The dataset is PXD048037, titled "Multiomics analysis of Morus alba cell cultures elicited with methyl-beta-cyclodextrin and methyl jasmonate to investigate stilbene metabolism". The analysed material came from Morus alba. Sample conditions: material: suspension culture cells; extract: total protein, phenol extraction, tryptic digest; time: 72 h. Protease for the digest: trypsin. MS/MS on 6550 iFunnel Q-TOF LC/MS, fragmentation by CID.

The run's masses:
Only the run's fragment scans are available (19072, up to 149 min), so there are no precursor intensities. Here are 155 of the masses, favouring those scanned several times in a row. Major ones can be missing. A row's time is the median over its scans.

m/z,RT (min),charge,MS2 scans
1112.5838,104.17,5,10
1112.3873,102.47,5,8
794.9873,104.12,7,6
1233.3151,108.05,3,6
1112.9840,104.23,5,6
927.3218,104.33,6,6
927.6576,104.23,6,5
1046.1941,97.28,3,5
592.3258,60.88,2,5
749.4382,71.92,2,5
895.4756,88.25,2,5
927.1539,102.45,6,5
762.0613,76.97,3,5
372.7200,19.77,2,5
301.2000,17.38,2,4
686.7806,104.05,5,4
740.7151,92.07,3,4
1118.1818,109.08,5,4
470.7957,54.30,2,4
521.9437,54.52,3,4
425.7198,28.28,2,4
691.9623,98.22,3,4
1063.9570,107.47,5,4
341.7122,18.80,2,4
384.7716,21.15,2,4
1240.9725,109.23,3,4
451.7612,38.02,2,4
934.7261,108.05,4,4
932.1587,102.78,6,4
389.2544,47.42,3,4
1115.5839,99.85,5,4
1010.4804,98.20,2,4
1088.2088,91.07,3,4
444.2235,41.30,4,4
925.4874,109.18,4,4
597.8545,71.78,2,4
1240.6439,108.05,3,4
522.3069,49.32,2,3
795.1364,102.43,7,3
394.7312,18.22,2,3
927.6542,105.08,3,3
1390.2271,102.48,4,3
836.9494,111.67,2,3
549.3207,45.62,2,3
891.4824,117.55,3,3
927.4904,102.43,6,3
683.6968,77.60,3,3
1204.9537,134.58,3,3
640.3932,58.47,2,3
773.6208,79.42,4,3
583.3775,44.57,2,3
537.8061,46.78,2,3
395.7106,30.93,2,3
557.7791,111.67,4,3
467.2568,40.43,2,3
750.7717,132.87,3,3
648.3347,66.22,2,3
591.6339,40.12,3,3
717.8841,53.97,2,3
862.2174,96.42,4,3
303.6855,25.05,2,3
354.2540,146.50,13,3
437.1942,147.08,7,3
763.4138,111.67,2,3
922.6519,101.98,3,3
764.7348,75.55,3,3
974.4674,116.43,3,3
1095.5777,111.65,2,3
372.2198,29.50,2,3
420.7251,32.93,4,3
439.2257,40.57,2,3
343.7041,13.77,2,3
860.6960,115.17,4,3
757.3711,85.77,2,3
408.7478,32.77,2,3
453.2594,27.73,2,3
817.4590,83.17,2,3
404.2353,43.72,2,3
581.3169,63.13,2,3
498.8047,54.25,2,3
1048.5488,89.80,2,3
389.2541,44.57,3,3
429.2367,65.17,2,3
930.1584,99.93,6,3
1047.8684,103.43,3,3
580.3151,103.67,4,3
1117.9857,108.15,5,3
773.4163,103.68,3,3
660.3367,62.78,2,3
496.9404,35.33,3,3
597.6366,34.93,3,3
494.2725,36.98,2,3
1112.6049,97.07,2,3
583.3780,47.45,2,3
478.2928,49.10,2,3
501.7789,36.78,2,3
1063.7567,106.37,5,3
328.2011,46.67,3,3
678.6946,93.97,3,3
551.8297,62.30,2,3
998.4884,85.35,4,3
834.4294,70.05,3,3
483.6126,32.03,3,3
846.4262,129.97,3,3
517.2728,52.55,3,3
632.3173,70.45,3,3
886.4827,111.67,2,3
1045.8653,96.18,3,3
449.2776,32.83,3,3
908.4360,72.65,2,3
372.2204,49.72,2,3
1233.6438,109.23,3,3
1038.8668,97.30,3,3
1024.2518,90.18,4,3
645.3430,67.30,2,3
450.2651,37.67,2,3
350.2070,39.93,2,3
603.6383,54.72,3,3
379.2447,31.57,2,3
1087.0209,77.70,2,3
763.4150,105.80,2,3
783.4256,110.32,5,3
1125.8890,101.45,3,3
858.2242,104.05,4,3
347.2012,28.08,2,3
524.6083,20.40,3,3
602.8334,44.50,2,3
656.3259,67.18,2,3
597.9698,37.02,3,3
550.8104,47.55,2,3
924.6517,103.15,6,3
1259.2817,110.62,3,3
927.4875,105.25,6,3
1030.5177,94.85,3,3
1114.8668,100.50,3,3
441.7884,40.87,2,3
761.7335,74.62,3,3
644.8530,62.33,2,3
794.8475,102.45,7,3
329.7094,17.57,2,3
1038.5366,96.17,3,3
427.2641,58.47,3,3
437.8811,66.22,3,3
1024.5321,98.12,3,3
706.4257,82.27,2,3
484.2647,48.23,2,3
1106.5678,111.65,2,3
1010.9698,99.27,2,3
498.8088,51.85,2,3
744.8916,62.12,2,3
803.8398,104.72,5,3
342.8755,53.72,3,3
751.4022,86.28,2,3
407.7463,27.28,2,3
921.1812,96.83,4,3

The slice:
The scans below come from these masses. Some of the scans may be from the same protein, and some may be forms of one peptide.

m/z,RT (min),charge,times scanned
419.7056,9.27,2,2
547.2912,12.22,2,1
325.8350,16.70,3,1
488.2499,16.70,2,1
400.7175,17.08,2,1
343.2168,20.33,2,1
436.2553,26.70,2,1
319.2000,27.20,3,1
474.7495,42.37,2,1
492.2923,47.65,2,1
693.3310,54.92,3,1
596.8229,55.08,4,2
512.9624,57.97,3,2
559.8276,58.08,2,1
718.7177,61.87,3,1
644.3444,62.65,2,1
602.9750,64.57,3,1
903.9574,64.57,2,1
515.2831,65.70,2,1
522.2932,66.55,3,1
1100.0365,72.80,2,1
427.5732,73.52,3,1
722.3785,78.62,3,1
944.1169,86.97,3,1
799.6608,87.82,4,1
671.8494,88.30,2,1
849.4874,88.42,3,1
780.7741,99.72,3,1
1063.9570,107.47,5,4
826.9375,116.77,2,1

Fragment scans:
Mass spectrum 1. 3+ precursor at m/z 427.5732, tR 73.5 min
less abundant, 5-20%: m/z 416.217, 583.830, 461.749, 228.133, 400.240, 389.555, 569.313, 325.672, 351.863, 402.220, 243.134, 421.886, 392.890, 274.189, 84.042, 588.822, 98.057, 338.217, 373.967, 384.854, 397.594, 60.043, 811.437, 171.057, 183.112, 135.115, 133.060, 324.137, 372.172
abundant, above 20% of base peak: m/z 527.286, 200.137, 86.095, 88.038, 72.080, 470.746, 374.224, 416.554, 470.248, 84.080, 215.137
Suggested sequence: NILEEIVWHK
Estimated confidence: very strong
Other contenders: -
Protein: indole-3-glycerol-phosphate synthase (L484_004864, W9QFM4, Morus notabilis)
Peak assignments:
Imm-V 72.080
Imm-E-H2O 84.042
Imm-K-NH3 84.080
Imm-L/I 86.095
a2 200.137
LE-CO internal 215.137
b2 228.133
LE internal 243.134
y8+++ 351.863
LEE internal 372.172
y9+++ 389.555
parent-NH3+++ 421.886
y7-H2O++ 461.749
y3 470.248
y7++ 470.746
y8++ 527.286
y4 569.313
y9++ 583.830
y6 811.437

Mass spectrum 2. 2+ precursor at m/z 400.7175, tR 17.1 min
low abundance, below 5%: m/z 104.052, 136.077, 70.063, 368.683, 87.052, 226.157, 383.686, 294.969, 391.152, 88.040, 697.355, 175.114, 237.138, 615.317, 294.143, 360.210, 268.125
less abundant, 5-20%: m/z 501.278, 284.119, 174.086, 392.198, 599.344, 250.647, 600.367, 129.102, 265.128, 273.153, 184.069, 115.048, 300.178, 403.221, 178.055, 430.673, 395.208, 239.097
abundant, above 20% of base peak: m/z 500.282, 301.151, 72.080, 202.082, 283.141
Suggested sequence: unassigned

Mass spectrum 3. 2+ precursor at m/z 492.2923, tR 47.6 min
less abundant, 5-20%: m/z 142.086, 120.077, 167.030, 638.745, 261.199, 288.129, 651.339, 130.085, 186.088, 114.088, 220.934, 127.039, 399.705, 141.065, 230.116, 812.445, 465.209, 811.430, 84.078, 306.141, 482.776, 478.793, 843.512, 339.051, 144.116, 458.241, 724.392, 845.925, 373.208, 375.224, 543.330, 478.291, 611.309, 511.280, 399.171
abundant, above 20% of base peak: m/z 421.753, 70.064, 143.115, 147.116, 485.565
Suggested sequence: [Formyl]-IPDKEILK
Estimated confidence: strong
Other contenders: -
Protein: S-adenosylmethionine synthase (L484_025140, W9RAW2, Morus notabilis)
Peak assignments:
Imm-P 70.064
y1-NH3 130.085
b1 142.086
y1 147.116
y7++ 421.753
b5 611.309
b6 724.392

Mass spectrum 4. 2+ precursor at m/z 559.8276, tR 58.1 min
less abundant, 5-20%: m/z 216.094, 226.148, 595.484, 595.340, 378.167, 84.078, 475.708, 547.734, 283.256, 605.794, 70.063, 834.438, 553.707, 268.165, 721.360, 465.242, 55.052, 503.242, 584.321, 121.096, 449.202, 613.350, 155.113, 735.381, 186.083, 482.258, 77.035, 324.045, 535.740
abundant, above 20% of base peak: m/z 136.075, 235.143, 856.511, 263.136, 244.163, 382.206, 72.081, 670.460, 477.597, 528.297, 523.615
Suggested sequence: YVDAVLTIPK
Estimated confidence: strong
Other contenders: -
Protein: UDP-arabinopyranose mutase (L484_007366, W9QXM6, Morus notabilis)
Peak assignments:
Imm-P 70.063
Imm-V 72.081
Imm-Y 136.075
a2 235.143
y2 244.163
b2 263.136
b3 378.167
b4 449.202
y6 670.460
y8 856.511

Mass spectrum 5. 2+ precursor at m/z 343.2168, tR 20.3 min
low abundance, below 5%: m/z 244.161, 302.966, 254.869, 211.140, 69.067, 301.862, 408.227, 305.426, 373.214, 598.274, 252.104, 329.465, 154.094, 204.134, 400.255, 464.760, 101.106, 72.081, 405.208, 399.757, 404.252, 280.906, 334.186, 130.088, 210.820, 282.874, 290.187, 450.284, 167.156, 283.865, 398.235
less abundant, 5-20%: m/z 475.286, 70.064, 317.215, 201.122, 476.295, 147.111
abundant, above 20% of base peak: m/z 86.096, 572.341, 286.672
Suggested sequence: IPASLGK
Estimated confidence: very strong
Other contenders: -
Protein: Polygalacturonase inhibitor (L484_028058, W9SID6, Morus notabilis)
Peak assignments:
Imm-P 70.064
Imm-L/I 86.096
Imm-K 101.106
y1-NH3 130.088
y1 147.111
SL internal 201.122
y2 204.134
y6++ 286.672
y3 317.215
y4 404.252
y5 475.286
y6 572.341

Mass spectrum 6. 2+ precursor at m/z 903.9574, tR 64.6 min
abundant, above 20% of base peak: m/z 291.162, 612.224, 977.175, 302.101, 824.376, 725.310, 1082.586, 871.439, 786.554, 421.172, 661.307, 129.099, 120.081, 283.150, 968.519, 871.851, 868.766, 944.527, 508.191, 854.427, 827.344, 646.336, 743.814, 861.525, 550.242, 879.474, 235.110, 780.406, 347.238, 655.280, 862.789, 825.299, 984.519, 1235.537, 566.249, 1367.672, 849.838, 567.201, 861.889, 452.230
Suggested sequence: GEDFYLVLSHNQLSGK
Estimated confidence: strong
Other contenders: -
Protein: Polygalacturonase inhibitor (L484_028058, W9SID6, Morus notabilis)
Peak assignments:
Imm-F 120.081
y1-H2O 129.099
y3 291.162
b3 302.101
b5 612.224
y6 646.336
b6 725.310
b7 824.376
y10 1082.586

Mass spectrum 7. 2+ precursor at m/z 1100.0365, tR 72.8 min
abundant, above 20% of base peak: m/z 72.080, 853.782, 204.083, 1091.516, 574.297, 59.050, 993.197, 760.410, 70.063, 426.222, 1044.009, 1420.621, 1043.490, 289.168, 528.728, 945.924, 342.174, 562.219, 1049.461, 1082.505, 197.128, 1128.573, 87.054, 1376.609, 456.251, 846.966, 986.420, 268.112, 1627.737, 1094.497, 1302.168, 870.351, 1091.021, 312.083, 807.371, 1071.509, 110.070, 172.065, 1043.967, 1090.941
Suggested sequence: IPVGGNLQSFDYTAYFHNR
Estimated confidence: strong
Other contenders: -
Protein: Polygalacturonase inhibitor (L484_028058, W9SID6, Morus notabilis)
Peak assignments:
Imm-P 70.063
Imm-V 72.080
Imm-N 87.054
Imm-H 110.070
y2 289.168
y3 426.222
y18++ 1043.490
y8 1071.509
parent-H2O++ 1091.021
parent-NH3++ 1091.516
b11 1128.573
y11 1420.621

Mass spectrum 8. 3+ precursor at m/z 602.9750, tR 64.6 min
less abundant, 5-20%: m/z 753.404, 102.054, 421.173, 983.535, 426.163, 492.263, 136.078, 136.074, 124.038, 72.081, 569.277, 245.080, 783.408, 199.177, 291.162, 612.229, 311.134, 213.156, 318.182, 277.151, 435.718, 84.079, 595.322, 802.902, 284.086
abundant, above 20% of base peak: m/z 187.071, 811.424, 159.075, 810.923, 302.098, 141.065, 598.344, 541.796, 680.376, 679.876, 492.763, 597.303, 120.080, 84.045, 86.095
Same neutral mass as scan 6, at another charge and at about the same time. Recurring here: scan 6's b3, b5 and y3.
Suggested sequence: GEDFYLVLSHNQLSGK
Estimated confidence: very strong
Other contenders: -
Protein: Polygalacturonase inhibitor (L484_028058, W9SID6, Morus notabilis)
Peak assignments:
Imm-V 72.081
Imm-E-H2O 84.045
Imm-K-NH3 84.079
Imm-L/I 86.095
Imm-E 102.054
Imm-F 120.080
Imm-Y 136.074
a2 159.075
b2 187.071
b3-H2O 284.086
y3 291.162
b3 302.098
DFY internal 426.163
y8++ 435.718
y9++ 492.263
y10++ 541.796
parent-NH3+++ 597.303
y11++ 598.344
b5 612.229
y12++ 679.876
y12++ isotope 680.376
y13++ 753.404
y7 783.408
y14++ 810.923
y14++ isotope 811.424
y9 983.535

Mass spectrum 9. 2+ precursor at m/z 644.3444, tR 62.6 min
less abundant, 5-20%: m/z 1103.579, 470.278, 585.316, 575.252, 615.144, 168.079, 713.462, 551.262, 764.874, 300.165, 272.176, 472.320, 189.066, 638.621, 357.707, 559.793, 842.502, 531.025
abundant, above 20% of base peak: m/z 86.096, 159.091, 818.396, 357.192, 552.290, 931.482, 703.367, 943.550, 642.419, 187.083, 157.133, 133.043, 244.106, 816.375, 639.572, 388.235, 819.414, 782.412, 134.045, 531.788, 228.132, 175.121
Suggested sequence: LGWIDDSIVNR
Estimated confidence: strong
Other contenders: -
Protein: 3-dehydroquinate synthase, chloroplastic (L484_026650, W9SKI7, Morus notabilis)
Peak assignments:
Imm-L/I 86.096
Imm-W 159.091
y1 175.121
GW internal 244.106
b3 357.192
y3 388.235
b4 470.278
y6 703.367
y7 818.396
y8 931.482

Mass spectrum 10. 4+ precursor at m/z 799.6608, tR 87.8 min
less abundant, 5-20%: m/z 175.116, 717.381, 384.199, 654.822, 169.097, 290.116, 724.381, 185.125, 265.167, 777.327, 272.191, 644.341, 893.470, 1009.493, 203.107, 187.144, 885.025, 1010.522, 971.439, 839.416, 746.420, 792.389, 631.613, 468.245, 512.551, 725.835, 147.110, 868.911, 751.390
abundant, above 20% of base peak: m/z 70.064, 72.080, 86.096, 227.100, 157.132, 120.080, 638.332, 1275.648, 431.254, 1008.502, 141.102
Suggested sequence: AITTGWLHPTINQFNPEPAVDFDTVANVK
Estimated confidence: strong
Other contenders: -
Protein: 3-oxoacyl-[acyl-carrier-protein] synthase (L484_021702, W9S6R3, Morus notabilis)
Peak assignments:
Imm-P 70.064
Imm-V 72.080
Imm-L/I 86.096
Imm-F 120.080
PA-CO internal 141.102
y1 147.110
a2 157.132
PA internal 169.097
b2 185.125
PE internal 227.100
y4 431.254
y12++ 638.332
b12-H2O++ 644.341
b13++ 717.381
y14++ 751.390
b15-NH3++ 839.416
y8 893.470
y9 1008.502
b18++ 1009.493
y12 1275.648

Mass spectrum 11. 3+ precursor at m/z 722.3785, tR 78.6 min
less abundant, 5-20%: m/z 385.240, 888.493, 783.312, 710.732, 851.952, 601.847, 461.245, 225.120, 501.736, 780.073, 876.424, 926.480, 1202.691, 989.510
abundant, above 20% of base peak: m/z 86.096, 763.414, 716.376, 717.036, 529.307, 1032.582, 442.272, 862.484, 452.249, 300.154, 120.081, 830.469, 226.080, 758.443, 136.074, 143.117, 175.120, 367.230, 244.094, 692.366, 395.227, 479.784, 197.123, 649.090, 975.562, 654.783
Suggested sequence: ENFDFRPGM[Oxidation]IAINLDLKR
Estimated confidence: strong
Other contenders: -
Protein: S-adenosylmethionine synthase (L484_025140, W9RAW2, Morus notabilis)
Peak assignments:
Imm-L/I 86.096
Imm-F 120.081
y1 175.120
b2-H2O 226.080
b2 244.094
y10++ 601.847
parent-H2O+++ 716.376
y6 758.443
y14++ 830.469
y10 1202.691
Further peaks fit a co-eluting peptide: ELGIGIVAYSPLGR, charge 2, m/z 722.91; its peaks: b3 300.154, y5 529.307, y6 692.366, y9 975.562, y10 1032.582

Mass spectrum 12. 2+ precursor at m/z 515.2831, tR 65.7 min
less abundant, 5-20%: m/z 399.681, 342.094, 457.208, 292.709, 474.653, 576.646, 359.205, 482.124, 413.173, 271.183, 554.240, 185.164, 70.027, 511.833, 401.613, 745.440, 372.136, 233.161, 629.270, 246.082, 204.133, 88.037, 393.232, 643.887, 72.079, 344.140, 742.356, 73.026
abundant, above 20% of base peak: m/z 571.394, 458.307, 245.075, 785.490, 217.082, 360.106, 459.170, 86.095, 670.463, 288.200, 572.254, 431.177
Suggested sequence: EDDVLGILR
Estimated confidence: moderate
Other contenders: -
Peak assignments:
Imm-V 72.079
Imm-L/I 86.095
a2 217.082
b2 245.075
y2 288.200
b3-H2O 342.094
b3 360.106
a4 431.177
y4 458.307
b4 459.170
b5-H2O 554.240
y5 571.394
b5 572.254
b6 629.270
y6 670.463
b7 742.356
y7 785.490

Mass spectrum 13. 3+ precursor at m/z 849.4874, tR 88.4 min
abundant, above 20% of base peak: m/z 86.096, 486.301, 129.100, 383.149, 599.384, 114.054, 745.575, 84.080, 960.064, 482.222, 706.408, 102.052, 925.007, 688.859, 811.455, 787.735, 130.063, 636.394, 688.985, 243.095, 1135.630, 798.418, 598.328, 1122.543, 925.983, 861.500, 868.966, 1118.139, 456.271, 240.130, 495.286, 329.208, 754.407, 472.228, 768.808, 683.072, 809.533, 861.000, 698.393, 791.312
Suggested sequence: [Acetyl]-AEASVKPTPVLKDELDIVIPTIR
Estimated confidence: strong
Other contenders: -
Protein: a variant or close relative of UDP-arabinopyranose mutase (L484_007366, W9QXM6, Morus notabilis)
Peak assignments:
Imm-K-NH3 84.080
Imm-L/I 86.096
b1 114.054
b2 243.095
b4-H2O 383.149
b5-H2O 482.222
y4 486.301
y5 599.384
y12++ 706.408
b14++ 754.407
y15++ 861.000
y15++ isotope 861.500
b17++ 925.007
y17++ 960.064
b11 1135.630

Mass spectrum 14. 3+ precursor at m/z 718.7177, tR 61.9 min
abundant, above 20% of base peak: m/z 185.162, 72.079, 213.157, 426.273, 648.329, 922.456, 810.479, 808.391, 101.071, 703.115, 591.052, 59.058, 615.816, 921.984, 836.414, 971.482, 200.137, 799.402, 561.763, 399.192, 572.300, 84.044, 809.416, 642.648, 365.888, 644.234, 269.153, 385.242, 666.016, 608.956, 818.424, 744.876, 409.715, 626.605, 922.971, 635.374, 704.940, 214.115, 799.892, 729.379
Suggested sequence: VLVNIEQQSPDIAQGVHGHL
Estimated confidence: strong
Other contenders: -
Protein: S-adenosylmethionine synthase (L484_025140, W9RAW2, Morus notabilis)
Peak assignments:
Imm-V 72.079
Imm-E-H2O 84.044
Imm-Q 101.071
a2 185.162
b2 213.157
y8++ 409.715
b4 426.273
y11++ 572.300
y12++ 615.816
y15-H2O++ 799.402
y15-NH3++ 799.892
y15++ 808.391
y8 818.424
y18++ 971.482

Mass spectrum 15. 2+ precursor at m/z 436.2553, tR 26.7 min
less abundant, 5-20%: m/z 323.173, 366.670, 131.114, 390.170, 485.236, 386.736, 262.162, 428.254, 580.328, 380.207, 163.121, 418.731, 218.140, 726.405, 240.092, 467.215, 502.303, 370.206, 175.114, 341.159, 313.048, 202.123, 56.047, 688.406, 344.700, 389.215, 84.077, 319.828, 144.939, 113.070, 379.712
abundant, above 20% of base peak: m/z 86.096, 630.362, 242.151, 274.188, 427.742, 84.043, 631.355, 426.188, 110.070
Suggested sequence: LQQLDVR
Estimated confidence: very strong
Other contenders: -
Protein: Hypersensitive-induced response protein 1 (L484_001032, W9S324, Morus notabilis)
Peak assignments:
Imm-L/I 86.096
b2 242.151
y2 274.188
b3 370.206
y6++ 379.712
y3 389.215
parent-NH3++ 427.742
QQLD internal 485.236
y4 502.303
y5 630.362

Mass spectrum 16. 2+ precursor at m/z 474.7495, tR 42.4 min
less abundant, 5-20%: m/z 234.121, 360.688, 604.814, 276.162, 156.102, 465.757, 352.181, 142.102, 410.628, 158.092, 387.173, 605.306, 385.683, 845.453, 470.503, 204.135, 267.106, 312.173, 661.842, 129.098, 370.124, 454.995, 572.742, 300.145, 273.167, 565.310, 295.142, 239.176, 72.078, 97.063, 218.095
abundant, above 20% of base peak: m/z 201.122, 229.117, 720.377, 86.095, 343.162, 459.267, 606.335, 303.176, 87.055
Suggested sequence: not identified

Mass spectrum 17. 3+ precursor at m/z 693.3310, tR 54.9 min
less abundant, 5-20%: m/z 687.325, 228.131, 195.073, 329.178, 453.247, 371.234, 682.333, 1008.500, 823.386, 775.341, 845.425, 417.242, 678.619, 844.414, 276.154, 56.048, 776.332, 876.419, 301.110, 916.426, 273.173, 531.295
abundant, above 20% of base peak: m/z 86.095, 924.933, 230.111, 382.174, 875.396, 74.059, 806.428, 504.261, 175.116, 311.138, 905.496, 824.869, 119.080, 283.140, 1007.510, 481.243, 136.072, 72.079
Suggested sequence: no confident match

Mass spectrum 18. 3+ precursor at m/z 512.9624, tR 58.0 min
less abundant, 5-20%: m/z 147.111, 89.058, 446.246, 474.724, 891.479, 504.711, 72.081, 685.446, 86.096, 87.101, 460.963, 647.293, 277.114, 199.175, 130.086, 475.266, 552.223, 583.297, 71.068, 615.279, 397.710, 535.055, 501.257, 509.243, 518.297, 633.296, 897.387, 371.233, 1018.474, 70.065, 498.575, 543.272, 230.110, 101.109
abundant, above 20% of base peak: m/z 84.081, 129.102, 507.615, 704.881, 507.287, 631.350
Suggested sequence: KFELKPEEYILK
Estimated confidence: strong
Other contenders: -
Protein: Aspartic proteinase (L484_008067, W9RRG4, Morus notabilis)
Peak assignments:
Imm-P 70.065
Imm-K-NH3 84.081
Imm-L/I 86.096
a1 101.109
y1-H2O 129.102
y1-NH3 130.086
y1 147.111
y6++ 397.710
y7++ 446.246
b8++ 501.257
parent-NH3+++ 507.287
b4 518.297
y10++ 631.350
y11++ 704.881
y7 891.479

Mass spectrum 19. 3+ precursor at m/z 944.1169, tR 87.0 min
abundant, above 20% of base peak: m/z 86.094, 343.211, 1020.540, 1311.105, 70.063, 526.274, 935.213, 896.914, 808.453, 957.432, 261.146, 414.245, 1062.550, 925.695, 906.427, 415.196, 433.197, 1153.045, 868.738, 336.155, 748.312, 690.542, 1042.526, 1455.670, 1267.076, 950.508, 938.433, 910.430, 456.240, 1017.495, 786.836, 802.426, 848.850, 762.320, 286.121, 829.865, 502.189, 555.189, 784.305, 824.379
Suggested sequence: none found

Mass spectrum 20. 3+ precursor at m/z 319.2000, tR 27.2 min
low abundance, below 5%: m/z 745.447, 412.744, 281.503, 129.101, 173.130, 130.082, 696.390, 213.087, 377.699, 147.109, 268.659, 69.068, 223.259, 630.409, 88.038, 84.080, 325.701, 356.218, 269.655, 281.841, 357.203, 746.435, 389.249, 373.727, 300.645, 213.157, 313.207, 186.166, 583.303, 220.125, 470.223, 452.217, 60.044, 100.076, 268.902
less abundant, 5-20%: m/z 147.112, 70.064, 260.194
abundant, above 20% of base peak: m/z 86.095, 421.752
Relative to scan 3, the neutral mass is about 27.99 Da lighter. Recurring here: that scan's y1 and y7++. Shifted by that mass: scan 3's b5 to 583.303, b6 to 696.390.
Suggested sequence: IPDKEILK
Estimated confidence: very strong
Other contenders: -
Protein: S-adenosylmethionine synthase (L484_025140, W9RAW2, Morus notabilis)
Peak assignments:
Imm-P 70.064
Imm-K-NH3 84.080
Imm-L/I 86.095
Imm-D 88.038
y1-H2O 129.101
y1 147.112
PD internal 213.087
y2 260.194
y7+++ 281.503
EIL internal 356.218
y7-H2O++ 412.744
y7++ 421.752
PDKE internal 470.223
b5 583.303
y5 630.409
b6 696.390
y6 745.447

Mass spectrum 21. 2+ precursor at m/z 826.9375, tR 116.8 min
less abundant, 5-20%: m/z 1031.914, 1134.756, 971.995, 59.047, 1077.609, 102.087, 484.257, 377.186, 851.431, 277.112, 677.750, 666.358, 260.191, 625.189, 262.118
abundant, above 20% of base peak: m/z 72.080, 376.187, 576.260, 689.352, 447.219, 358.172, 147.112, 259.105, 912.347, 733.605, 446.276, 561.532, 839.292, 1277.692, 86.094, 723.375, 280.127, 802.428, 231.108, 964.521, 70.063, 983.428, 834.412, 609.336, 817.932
Suggested sequence: [Formyl]-FTVAELIQGGYWLK
Estimated confidence: strong
Other contenders: -
Protein: Pectinesterase (L484_012896, W9S4J9, Morus notabilis)
Peak assignments:
Imm-V 72.080
Imm-L/I 86.094
y1 147.112
b2-H2O 259.105
y2 260.191
b2 277.112
b3-H2O 358.172
b3 376.187
y3 446.276
b4 447.219
b5 576.260
y4 609.336
y5 666.358
b6 689.352
y6 723.375
b7 802.428
parent-H2O++ 817.932
y7-NH3 834.412
y7 851.431
y8 964.521
y9 1077.609
y11 1277.692

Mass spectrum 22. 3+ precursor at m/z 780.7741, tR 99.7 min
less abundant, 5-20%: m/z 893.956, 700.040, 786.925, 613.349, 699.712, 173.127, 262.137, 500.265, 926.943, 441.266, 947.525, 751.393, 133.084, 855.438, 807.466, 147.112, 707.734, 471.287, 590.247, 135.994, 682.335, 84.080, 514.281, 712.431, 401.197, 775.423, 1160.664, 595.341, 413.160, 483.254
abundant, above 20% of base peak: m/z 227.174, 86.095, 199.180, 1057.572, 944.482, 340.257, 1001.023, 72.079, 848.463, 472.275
Suggested sequence: LILLTDVAGILEDREDAGSLVK
Estimated confidence: strong
Other contenders: -
Protein: acetylglutamate kinase (L484_014915, W9QZE4, Morus notabilis)
Peak assignments:
Imm-V 72.079
Imm-K-NH3 84.080
Imm-L/I 86.095
y1 147.112
a2 199.180
b2 227.174
b3 340.257
y8-NH3++ 401.197
y14++ 751.393
y17++ 893.956
y18++ 944.482
y19++ 1001.023
y20++ 1057.572

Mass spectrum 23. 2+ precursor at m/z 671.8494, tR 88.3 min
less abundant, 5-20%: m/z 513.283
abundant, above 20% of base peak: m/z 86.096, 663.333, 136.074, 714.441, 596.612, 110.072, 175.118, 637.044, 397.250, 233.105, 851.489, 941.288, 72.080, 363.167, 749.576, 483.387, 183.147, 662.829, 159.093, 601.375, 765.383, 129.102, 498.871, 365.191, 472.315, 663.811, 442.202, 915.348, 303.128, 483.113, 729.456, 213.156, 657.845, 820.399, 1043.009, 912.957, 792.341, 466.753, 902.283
Suggested sequence: [Formyl]-WYNHIEALLR
Estimated confidence: weak
Other contenders: -
Protein: Elongation factor 1-delta (L484_005497, W9RY62, Morus notabilis), if the peptide is right
Peak assignments:
Imm-L/I 86.096
Imm-H 110.072
Imm-Y 136.074
Imm-W 159.093
y1 175.118
NHI internal 365.191
y5 601.375
parent-NH3++ 663.333
y6 714.441

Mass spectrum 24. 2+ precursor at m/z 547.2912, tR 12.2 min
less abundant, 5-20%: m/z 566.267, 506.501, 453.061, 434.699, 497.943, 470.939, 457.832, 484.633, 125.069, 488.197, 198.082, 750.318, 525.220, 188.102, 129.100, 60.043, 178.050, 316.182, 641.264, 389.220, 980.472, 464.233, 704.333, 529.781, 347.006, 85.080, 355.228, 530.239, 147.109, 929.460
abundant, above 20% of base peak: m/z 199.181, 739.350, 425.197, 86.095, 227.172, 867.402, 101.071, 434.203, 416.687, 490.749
Suggested sequence: LLQSSTSTEK
Estimated confidence: strong
Other contenders: -
Protein: Proteasome subunit alpha type (L484_017207, W9R3I6, Morus notabilis)
Peak assignments:
Imm-S 60.043
Imm-L/I 86.095
Imm-Q 101.071
y1-H2O 129.100
y1 147.109
a2 199.181
b2 227.172
b3 355.228
y8-H2O++ 425.197
y8++ 434.203
y4 464.233
y9++ 490.749
y7 739.350
y8 867.402
b9-H2O 929.460
y9 980.472

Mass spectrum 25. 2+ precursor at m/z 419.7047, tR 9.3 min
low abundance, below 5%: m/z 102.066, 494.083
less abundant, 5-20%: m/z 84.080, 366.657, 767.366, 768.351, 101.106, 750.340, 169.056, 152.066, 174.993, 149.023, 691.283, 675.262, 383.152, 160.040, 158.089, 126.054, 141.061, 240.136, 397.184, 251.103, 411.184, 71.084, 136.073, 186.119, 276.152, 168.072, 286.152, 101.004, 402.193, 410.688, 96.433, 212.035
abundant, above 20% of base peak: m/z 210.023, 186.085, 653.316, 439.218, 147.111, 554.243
Suggested sequence: ANVDYEK
Estimated confidence: strong
Other contenders: -
Protein: S-adenosylmethionine synthase (L484_025140, W9RAW2, Morus notabilis)
Peak assignments:
Imm-K-NH3 84.080
Imm-K 101.106
Imm-Y 136.073
y1 147.111
a2 158.089
b2 186.085
y2 276.152
b4-NH3 383.152
parent-H2O++ 410.688
parent-NH3++ 411.184
y3 439.218
y4 554.243
y5 653.316
b6-NH3 675.262
y6-NH3 750.340
y6 767.366

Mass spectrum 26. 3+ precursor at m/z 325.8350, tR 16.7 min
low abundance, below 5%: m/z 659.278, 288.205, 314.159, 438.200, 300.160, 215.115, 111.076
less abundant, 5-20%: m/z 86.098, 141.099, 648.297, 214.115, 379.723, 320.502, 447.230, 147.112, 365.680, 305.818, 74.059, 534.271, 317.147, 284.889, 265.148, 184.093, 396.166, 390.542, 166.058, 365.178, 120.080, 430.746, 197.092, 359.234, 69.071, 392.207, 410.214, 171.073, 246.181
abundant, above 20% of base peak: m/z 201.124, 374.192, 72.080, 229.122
Suggested sequence: DIVNSHYK
Estimated confidence: strong
Other contenders: -
Protein: Glutamine synthetase (L484_001109, W9SNP7, Morus notabilis)
Peak assignments:
Imm-V 72.080
y1++ 74.059
Imm-L/I 86.098
y1 147.112
a2 201.124
b2 229.122
y6-H2O++ 365.178
y6-NH3++ 365.680
y6++ 374.192
y3 447.230
y4 534.271
y5 648.297

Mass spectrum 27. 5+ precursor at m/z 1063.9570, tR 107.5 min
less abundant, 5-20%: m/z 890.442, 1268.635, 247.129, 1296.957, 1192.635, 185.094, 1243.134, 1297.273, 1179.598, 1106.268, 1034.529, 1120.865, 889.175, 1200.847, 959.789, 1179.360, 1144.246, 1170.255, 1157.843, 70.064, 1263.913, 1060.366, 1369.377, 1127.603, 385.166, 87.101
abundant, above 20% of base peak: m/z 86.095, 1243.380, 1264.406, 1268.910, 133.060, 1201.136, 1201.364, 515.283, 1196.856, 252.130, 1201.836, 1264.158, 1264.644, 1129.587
Suggested sequence: unassigned

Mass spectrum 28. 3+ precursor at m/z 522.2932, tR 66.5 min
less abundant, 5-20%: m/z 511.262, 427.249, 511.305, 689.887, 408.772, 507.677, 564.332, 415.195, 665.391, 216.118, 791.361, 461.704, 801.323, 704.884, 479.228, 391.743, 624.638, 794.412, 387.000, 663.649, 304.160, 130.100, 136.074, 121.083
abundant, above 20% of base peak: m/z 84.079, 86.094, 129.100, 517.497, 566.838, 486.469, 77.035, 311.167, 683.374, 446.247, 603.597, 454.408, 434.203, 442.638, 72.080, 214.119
Suggested sequence: K[Formyl]FELKPEEYILK
Estimated confidence: very weak
Other contenders: [Formyl]-KFELKPEEYILK [very weak]
Protein: Aspartic proteinase (L484_008067, W9RRG4, Morus notabilis), if the peptide is right
Peak assignments under the best match:
Imm-L/I 86.094
a1 129.100
Imm-Y 136.074
b3-H2O 415.195
y7++ 446.247
y9++ 566.838
y5 665.391
y11++ 704.884

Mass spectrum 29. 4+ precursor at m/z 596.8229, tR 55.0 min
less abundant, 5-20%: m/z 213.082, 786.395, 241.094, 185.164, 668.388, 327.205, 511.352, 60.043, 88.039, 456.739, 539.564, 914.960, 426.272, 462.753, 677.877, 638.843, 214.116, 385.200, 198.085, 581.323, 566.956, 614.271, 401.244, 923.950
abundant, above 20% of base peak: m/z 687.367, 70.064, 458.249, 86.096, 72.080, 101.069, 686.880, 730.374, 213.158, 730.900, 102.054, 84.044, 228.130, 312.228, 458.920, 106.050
Suggested sequence: VLVNIEQQSPDIAQ[Deamidated]GVHGHLTK
Estimated confidence: very weak
Other contenders: VLVNIEQQSPDIAQGVHGHLTK via the M+1 peak [very weak]
Protein: S-adenosylmethionine synthase (L484_025140, W9RAW2, Morus notabilis), if the peptide is right
Peak assignments under the best match:
Imm-P 70.064
Imm-V 72.080
Imm-E-H2O 84.044
Imm-L/I 86.096
Imm-D 88.039
Imm-E 102.054
a2 185.164
b2 213.158
b3 312.228
LVN internal 327.205
b4 426.272
y11++ 581.323
y12++ 638.843
b6 668.388
y13++ 687.367
y15-NH3++ 786.395
y17-NH3++ 914.960

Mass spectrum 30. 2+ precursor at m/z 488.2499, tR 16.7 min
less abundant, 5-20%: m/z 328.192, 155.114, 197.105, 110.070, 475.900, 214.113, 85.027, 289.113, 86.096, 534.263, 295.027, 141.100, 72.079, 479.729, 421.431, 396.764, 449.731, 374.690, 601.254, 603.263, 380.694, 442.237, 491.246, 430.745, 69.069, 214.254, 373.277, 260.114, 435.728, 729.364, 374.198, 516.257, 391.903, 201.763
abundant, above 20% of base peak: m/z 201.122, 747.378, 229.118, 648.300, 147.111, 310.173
Same neutral mass as scan 26, in a different charge state and at about the same time. Recurring here: that scan's b2, y1, y4, y5 and y6++.
Suggested sequence: DIVNSHYK
Estimated confidence: very strong
Other contenders: -
Protein: Glutamine synthetase (L484_001109, W9SNP7, Morus notabilis)
Peak assignments:
Imm-V 72.079
Imm-L/I 86.096
Imm-H 110.070
y1 147.111
a2 201.122
b2 229.118
y2 310.173
b3 328.192
y6++ 374.198
b4 442.237
parent-NH3++ 479.729
y4-H2O 516.257
y4 534.263
y5 648.300
y6-H2O 729.364
y6 747.378

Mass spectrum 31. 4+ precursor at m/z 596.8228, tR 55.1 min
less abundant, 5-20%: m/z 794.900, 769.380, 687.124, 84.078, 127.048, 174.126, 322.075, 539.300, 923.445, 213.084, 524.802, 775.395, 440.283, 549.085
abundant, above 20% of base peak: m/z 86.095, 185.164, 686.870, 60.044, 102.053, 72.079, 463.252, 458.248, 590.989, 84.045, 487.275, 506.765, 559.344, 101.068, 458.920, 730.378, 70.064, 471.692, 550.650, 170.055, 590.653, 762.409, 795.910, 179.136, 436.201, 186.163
Suggested sequence: unknown

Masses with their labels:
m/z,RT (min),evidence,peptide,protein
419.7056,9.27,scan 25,ANVDYEK,S-adenosylmethionine synthase (W9RAW2)
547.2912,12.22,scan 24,LLQSSTSTEK,Proteasome subunit alpha type (W9R3I6)
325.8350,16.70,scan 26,DIVNSHYK,Glutamine synthetase (W9SNP7)
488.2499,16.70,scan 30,DIVNSHYK,Glutamine synthetase (W9SNP7)
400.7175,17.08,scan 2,unlabelled,-
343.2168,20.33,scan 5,IPASLGK,Polygalacturonase inhibitor (W9SID6)
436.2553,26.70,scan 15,LQQLDVR,Hypersensitive-induced response protein 1 (W9S324)
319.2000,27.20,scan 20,IPDKEILK,S-adenosylmethionine synthase (W9RAW2)
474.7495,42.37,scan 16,unlabelled,-
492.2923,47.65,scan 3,[Formyl]-IPDKEILK,S-adenosylmethionine synthase (W9RAW2)
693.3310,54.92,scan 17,unlabelled,-
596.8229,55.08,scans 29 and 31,VLVNIEQQSPDIAQ[Deamidated]GVHGHLTK (only a guess),"S-adenosylmethionine synthase (W9RAW2), if the peptide is right"
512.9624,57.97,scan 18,KFELKPEEYILK,Aspartic proteinase (W9RRG4)
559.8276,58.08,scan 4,YVDAVLTIPK,UDP-arabinopyranose mutase (W9QXM6)
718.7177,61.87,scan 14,VLVNIEQQSPDIAQGVHGHL,S-adenosylmethionine synthase (W9RAW2)
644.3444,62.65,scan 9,LGWIDDSIVNR,"3-dehydroquinate synthase, chloroplastic (W9SKI7)"
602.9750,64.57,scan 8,GEDFYLVLSHNQLSGK,Polygalacturonase inhibitor (W9SID6)
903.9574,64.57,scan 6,GEDFYLVLSHNQLSGK,Polygalacturonase inhibitor (W9SID6)
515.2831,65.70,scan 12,EDDVLGILR (uncertain),-
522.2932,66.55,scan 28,K[Formyl]FELKPEEYILK (only a guess),"Aspartic proteinase (W9RRG4), if the peptide is right"
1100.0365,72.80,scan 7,IPVGGNLQSFDYTAYFHNR,Polygalacturonase inhibitor (W9SID6)
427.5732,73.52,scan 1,NILEEIVWHK,indole-3-glycerol-phosphate synthase (W9QFM4)
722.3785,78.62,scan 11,ENFDFRPGM[Oxidation]IAINLDLKR,S-adenosylmethionine synthase (W9RAW2)
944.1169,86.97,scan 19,unlabelled,-
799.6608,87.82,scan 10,AITTGWLHPTINQFNPEPAVDFDTVANVK,3-oxoacyl-[acyl-carrier-protein] synthase (W9S6R3)
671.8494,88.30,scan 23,[Formyl]-WYNHIEALLR (only a guess),"Elongation factor 1-delta (W9RY62), if the peptide is right"
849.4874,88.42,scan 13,[Acetyl]-AEASVKPTPVLKDELDIVIPTIR,a variant or close relative of UDP-arabinopyranose mutase (W9QXM6)
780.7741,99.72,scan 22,LILLTDVAGILEDREDAGSLVK,acetylglutamate kinase (W9QZE4)
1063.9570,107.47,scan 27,unlabelled,-
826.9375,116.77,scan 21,[Formyl]-FTVAELIQGGYWLK,Pectinesterase (W9S4J9)

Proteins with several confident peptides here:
- Scans 3, 11, 14, 20 and 25: 4 peptides of S-adenosylmethionine synthase (L484_025140, W9RAW2, Morus notabilis). These scans cover residues 61-67, 92-111, 328-335 and 339-356 of its 393 residues. Scan 29 may belong here too.
- Scans 4 and 13: 2 peptides of UDP-arabinopyranose mutase (L484_007366, W9QXM6, Morus notabilis) or of its close relatives.
- Scans 5, 6, 7 and 8: 3 peptides of Polygalacturonase inhibitor (L484_028058, W9SID6, Morus notabilis). These scans cover residues 194-216 and 304-322 of its 333 residues.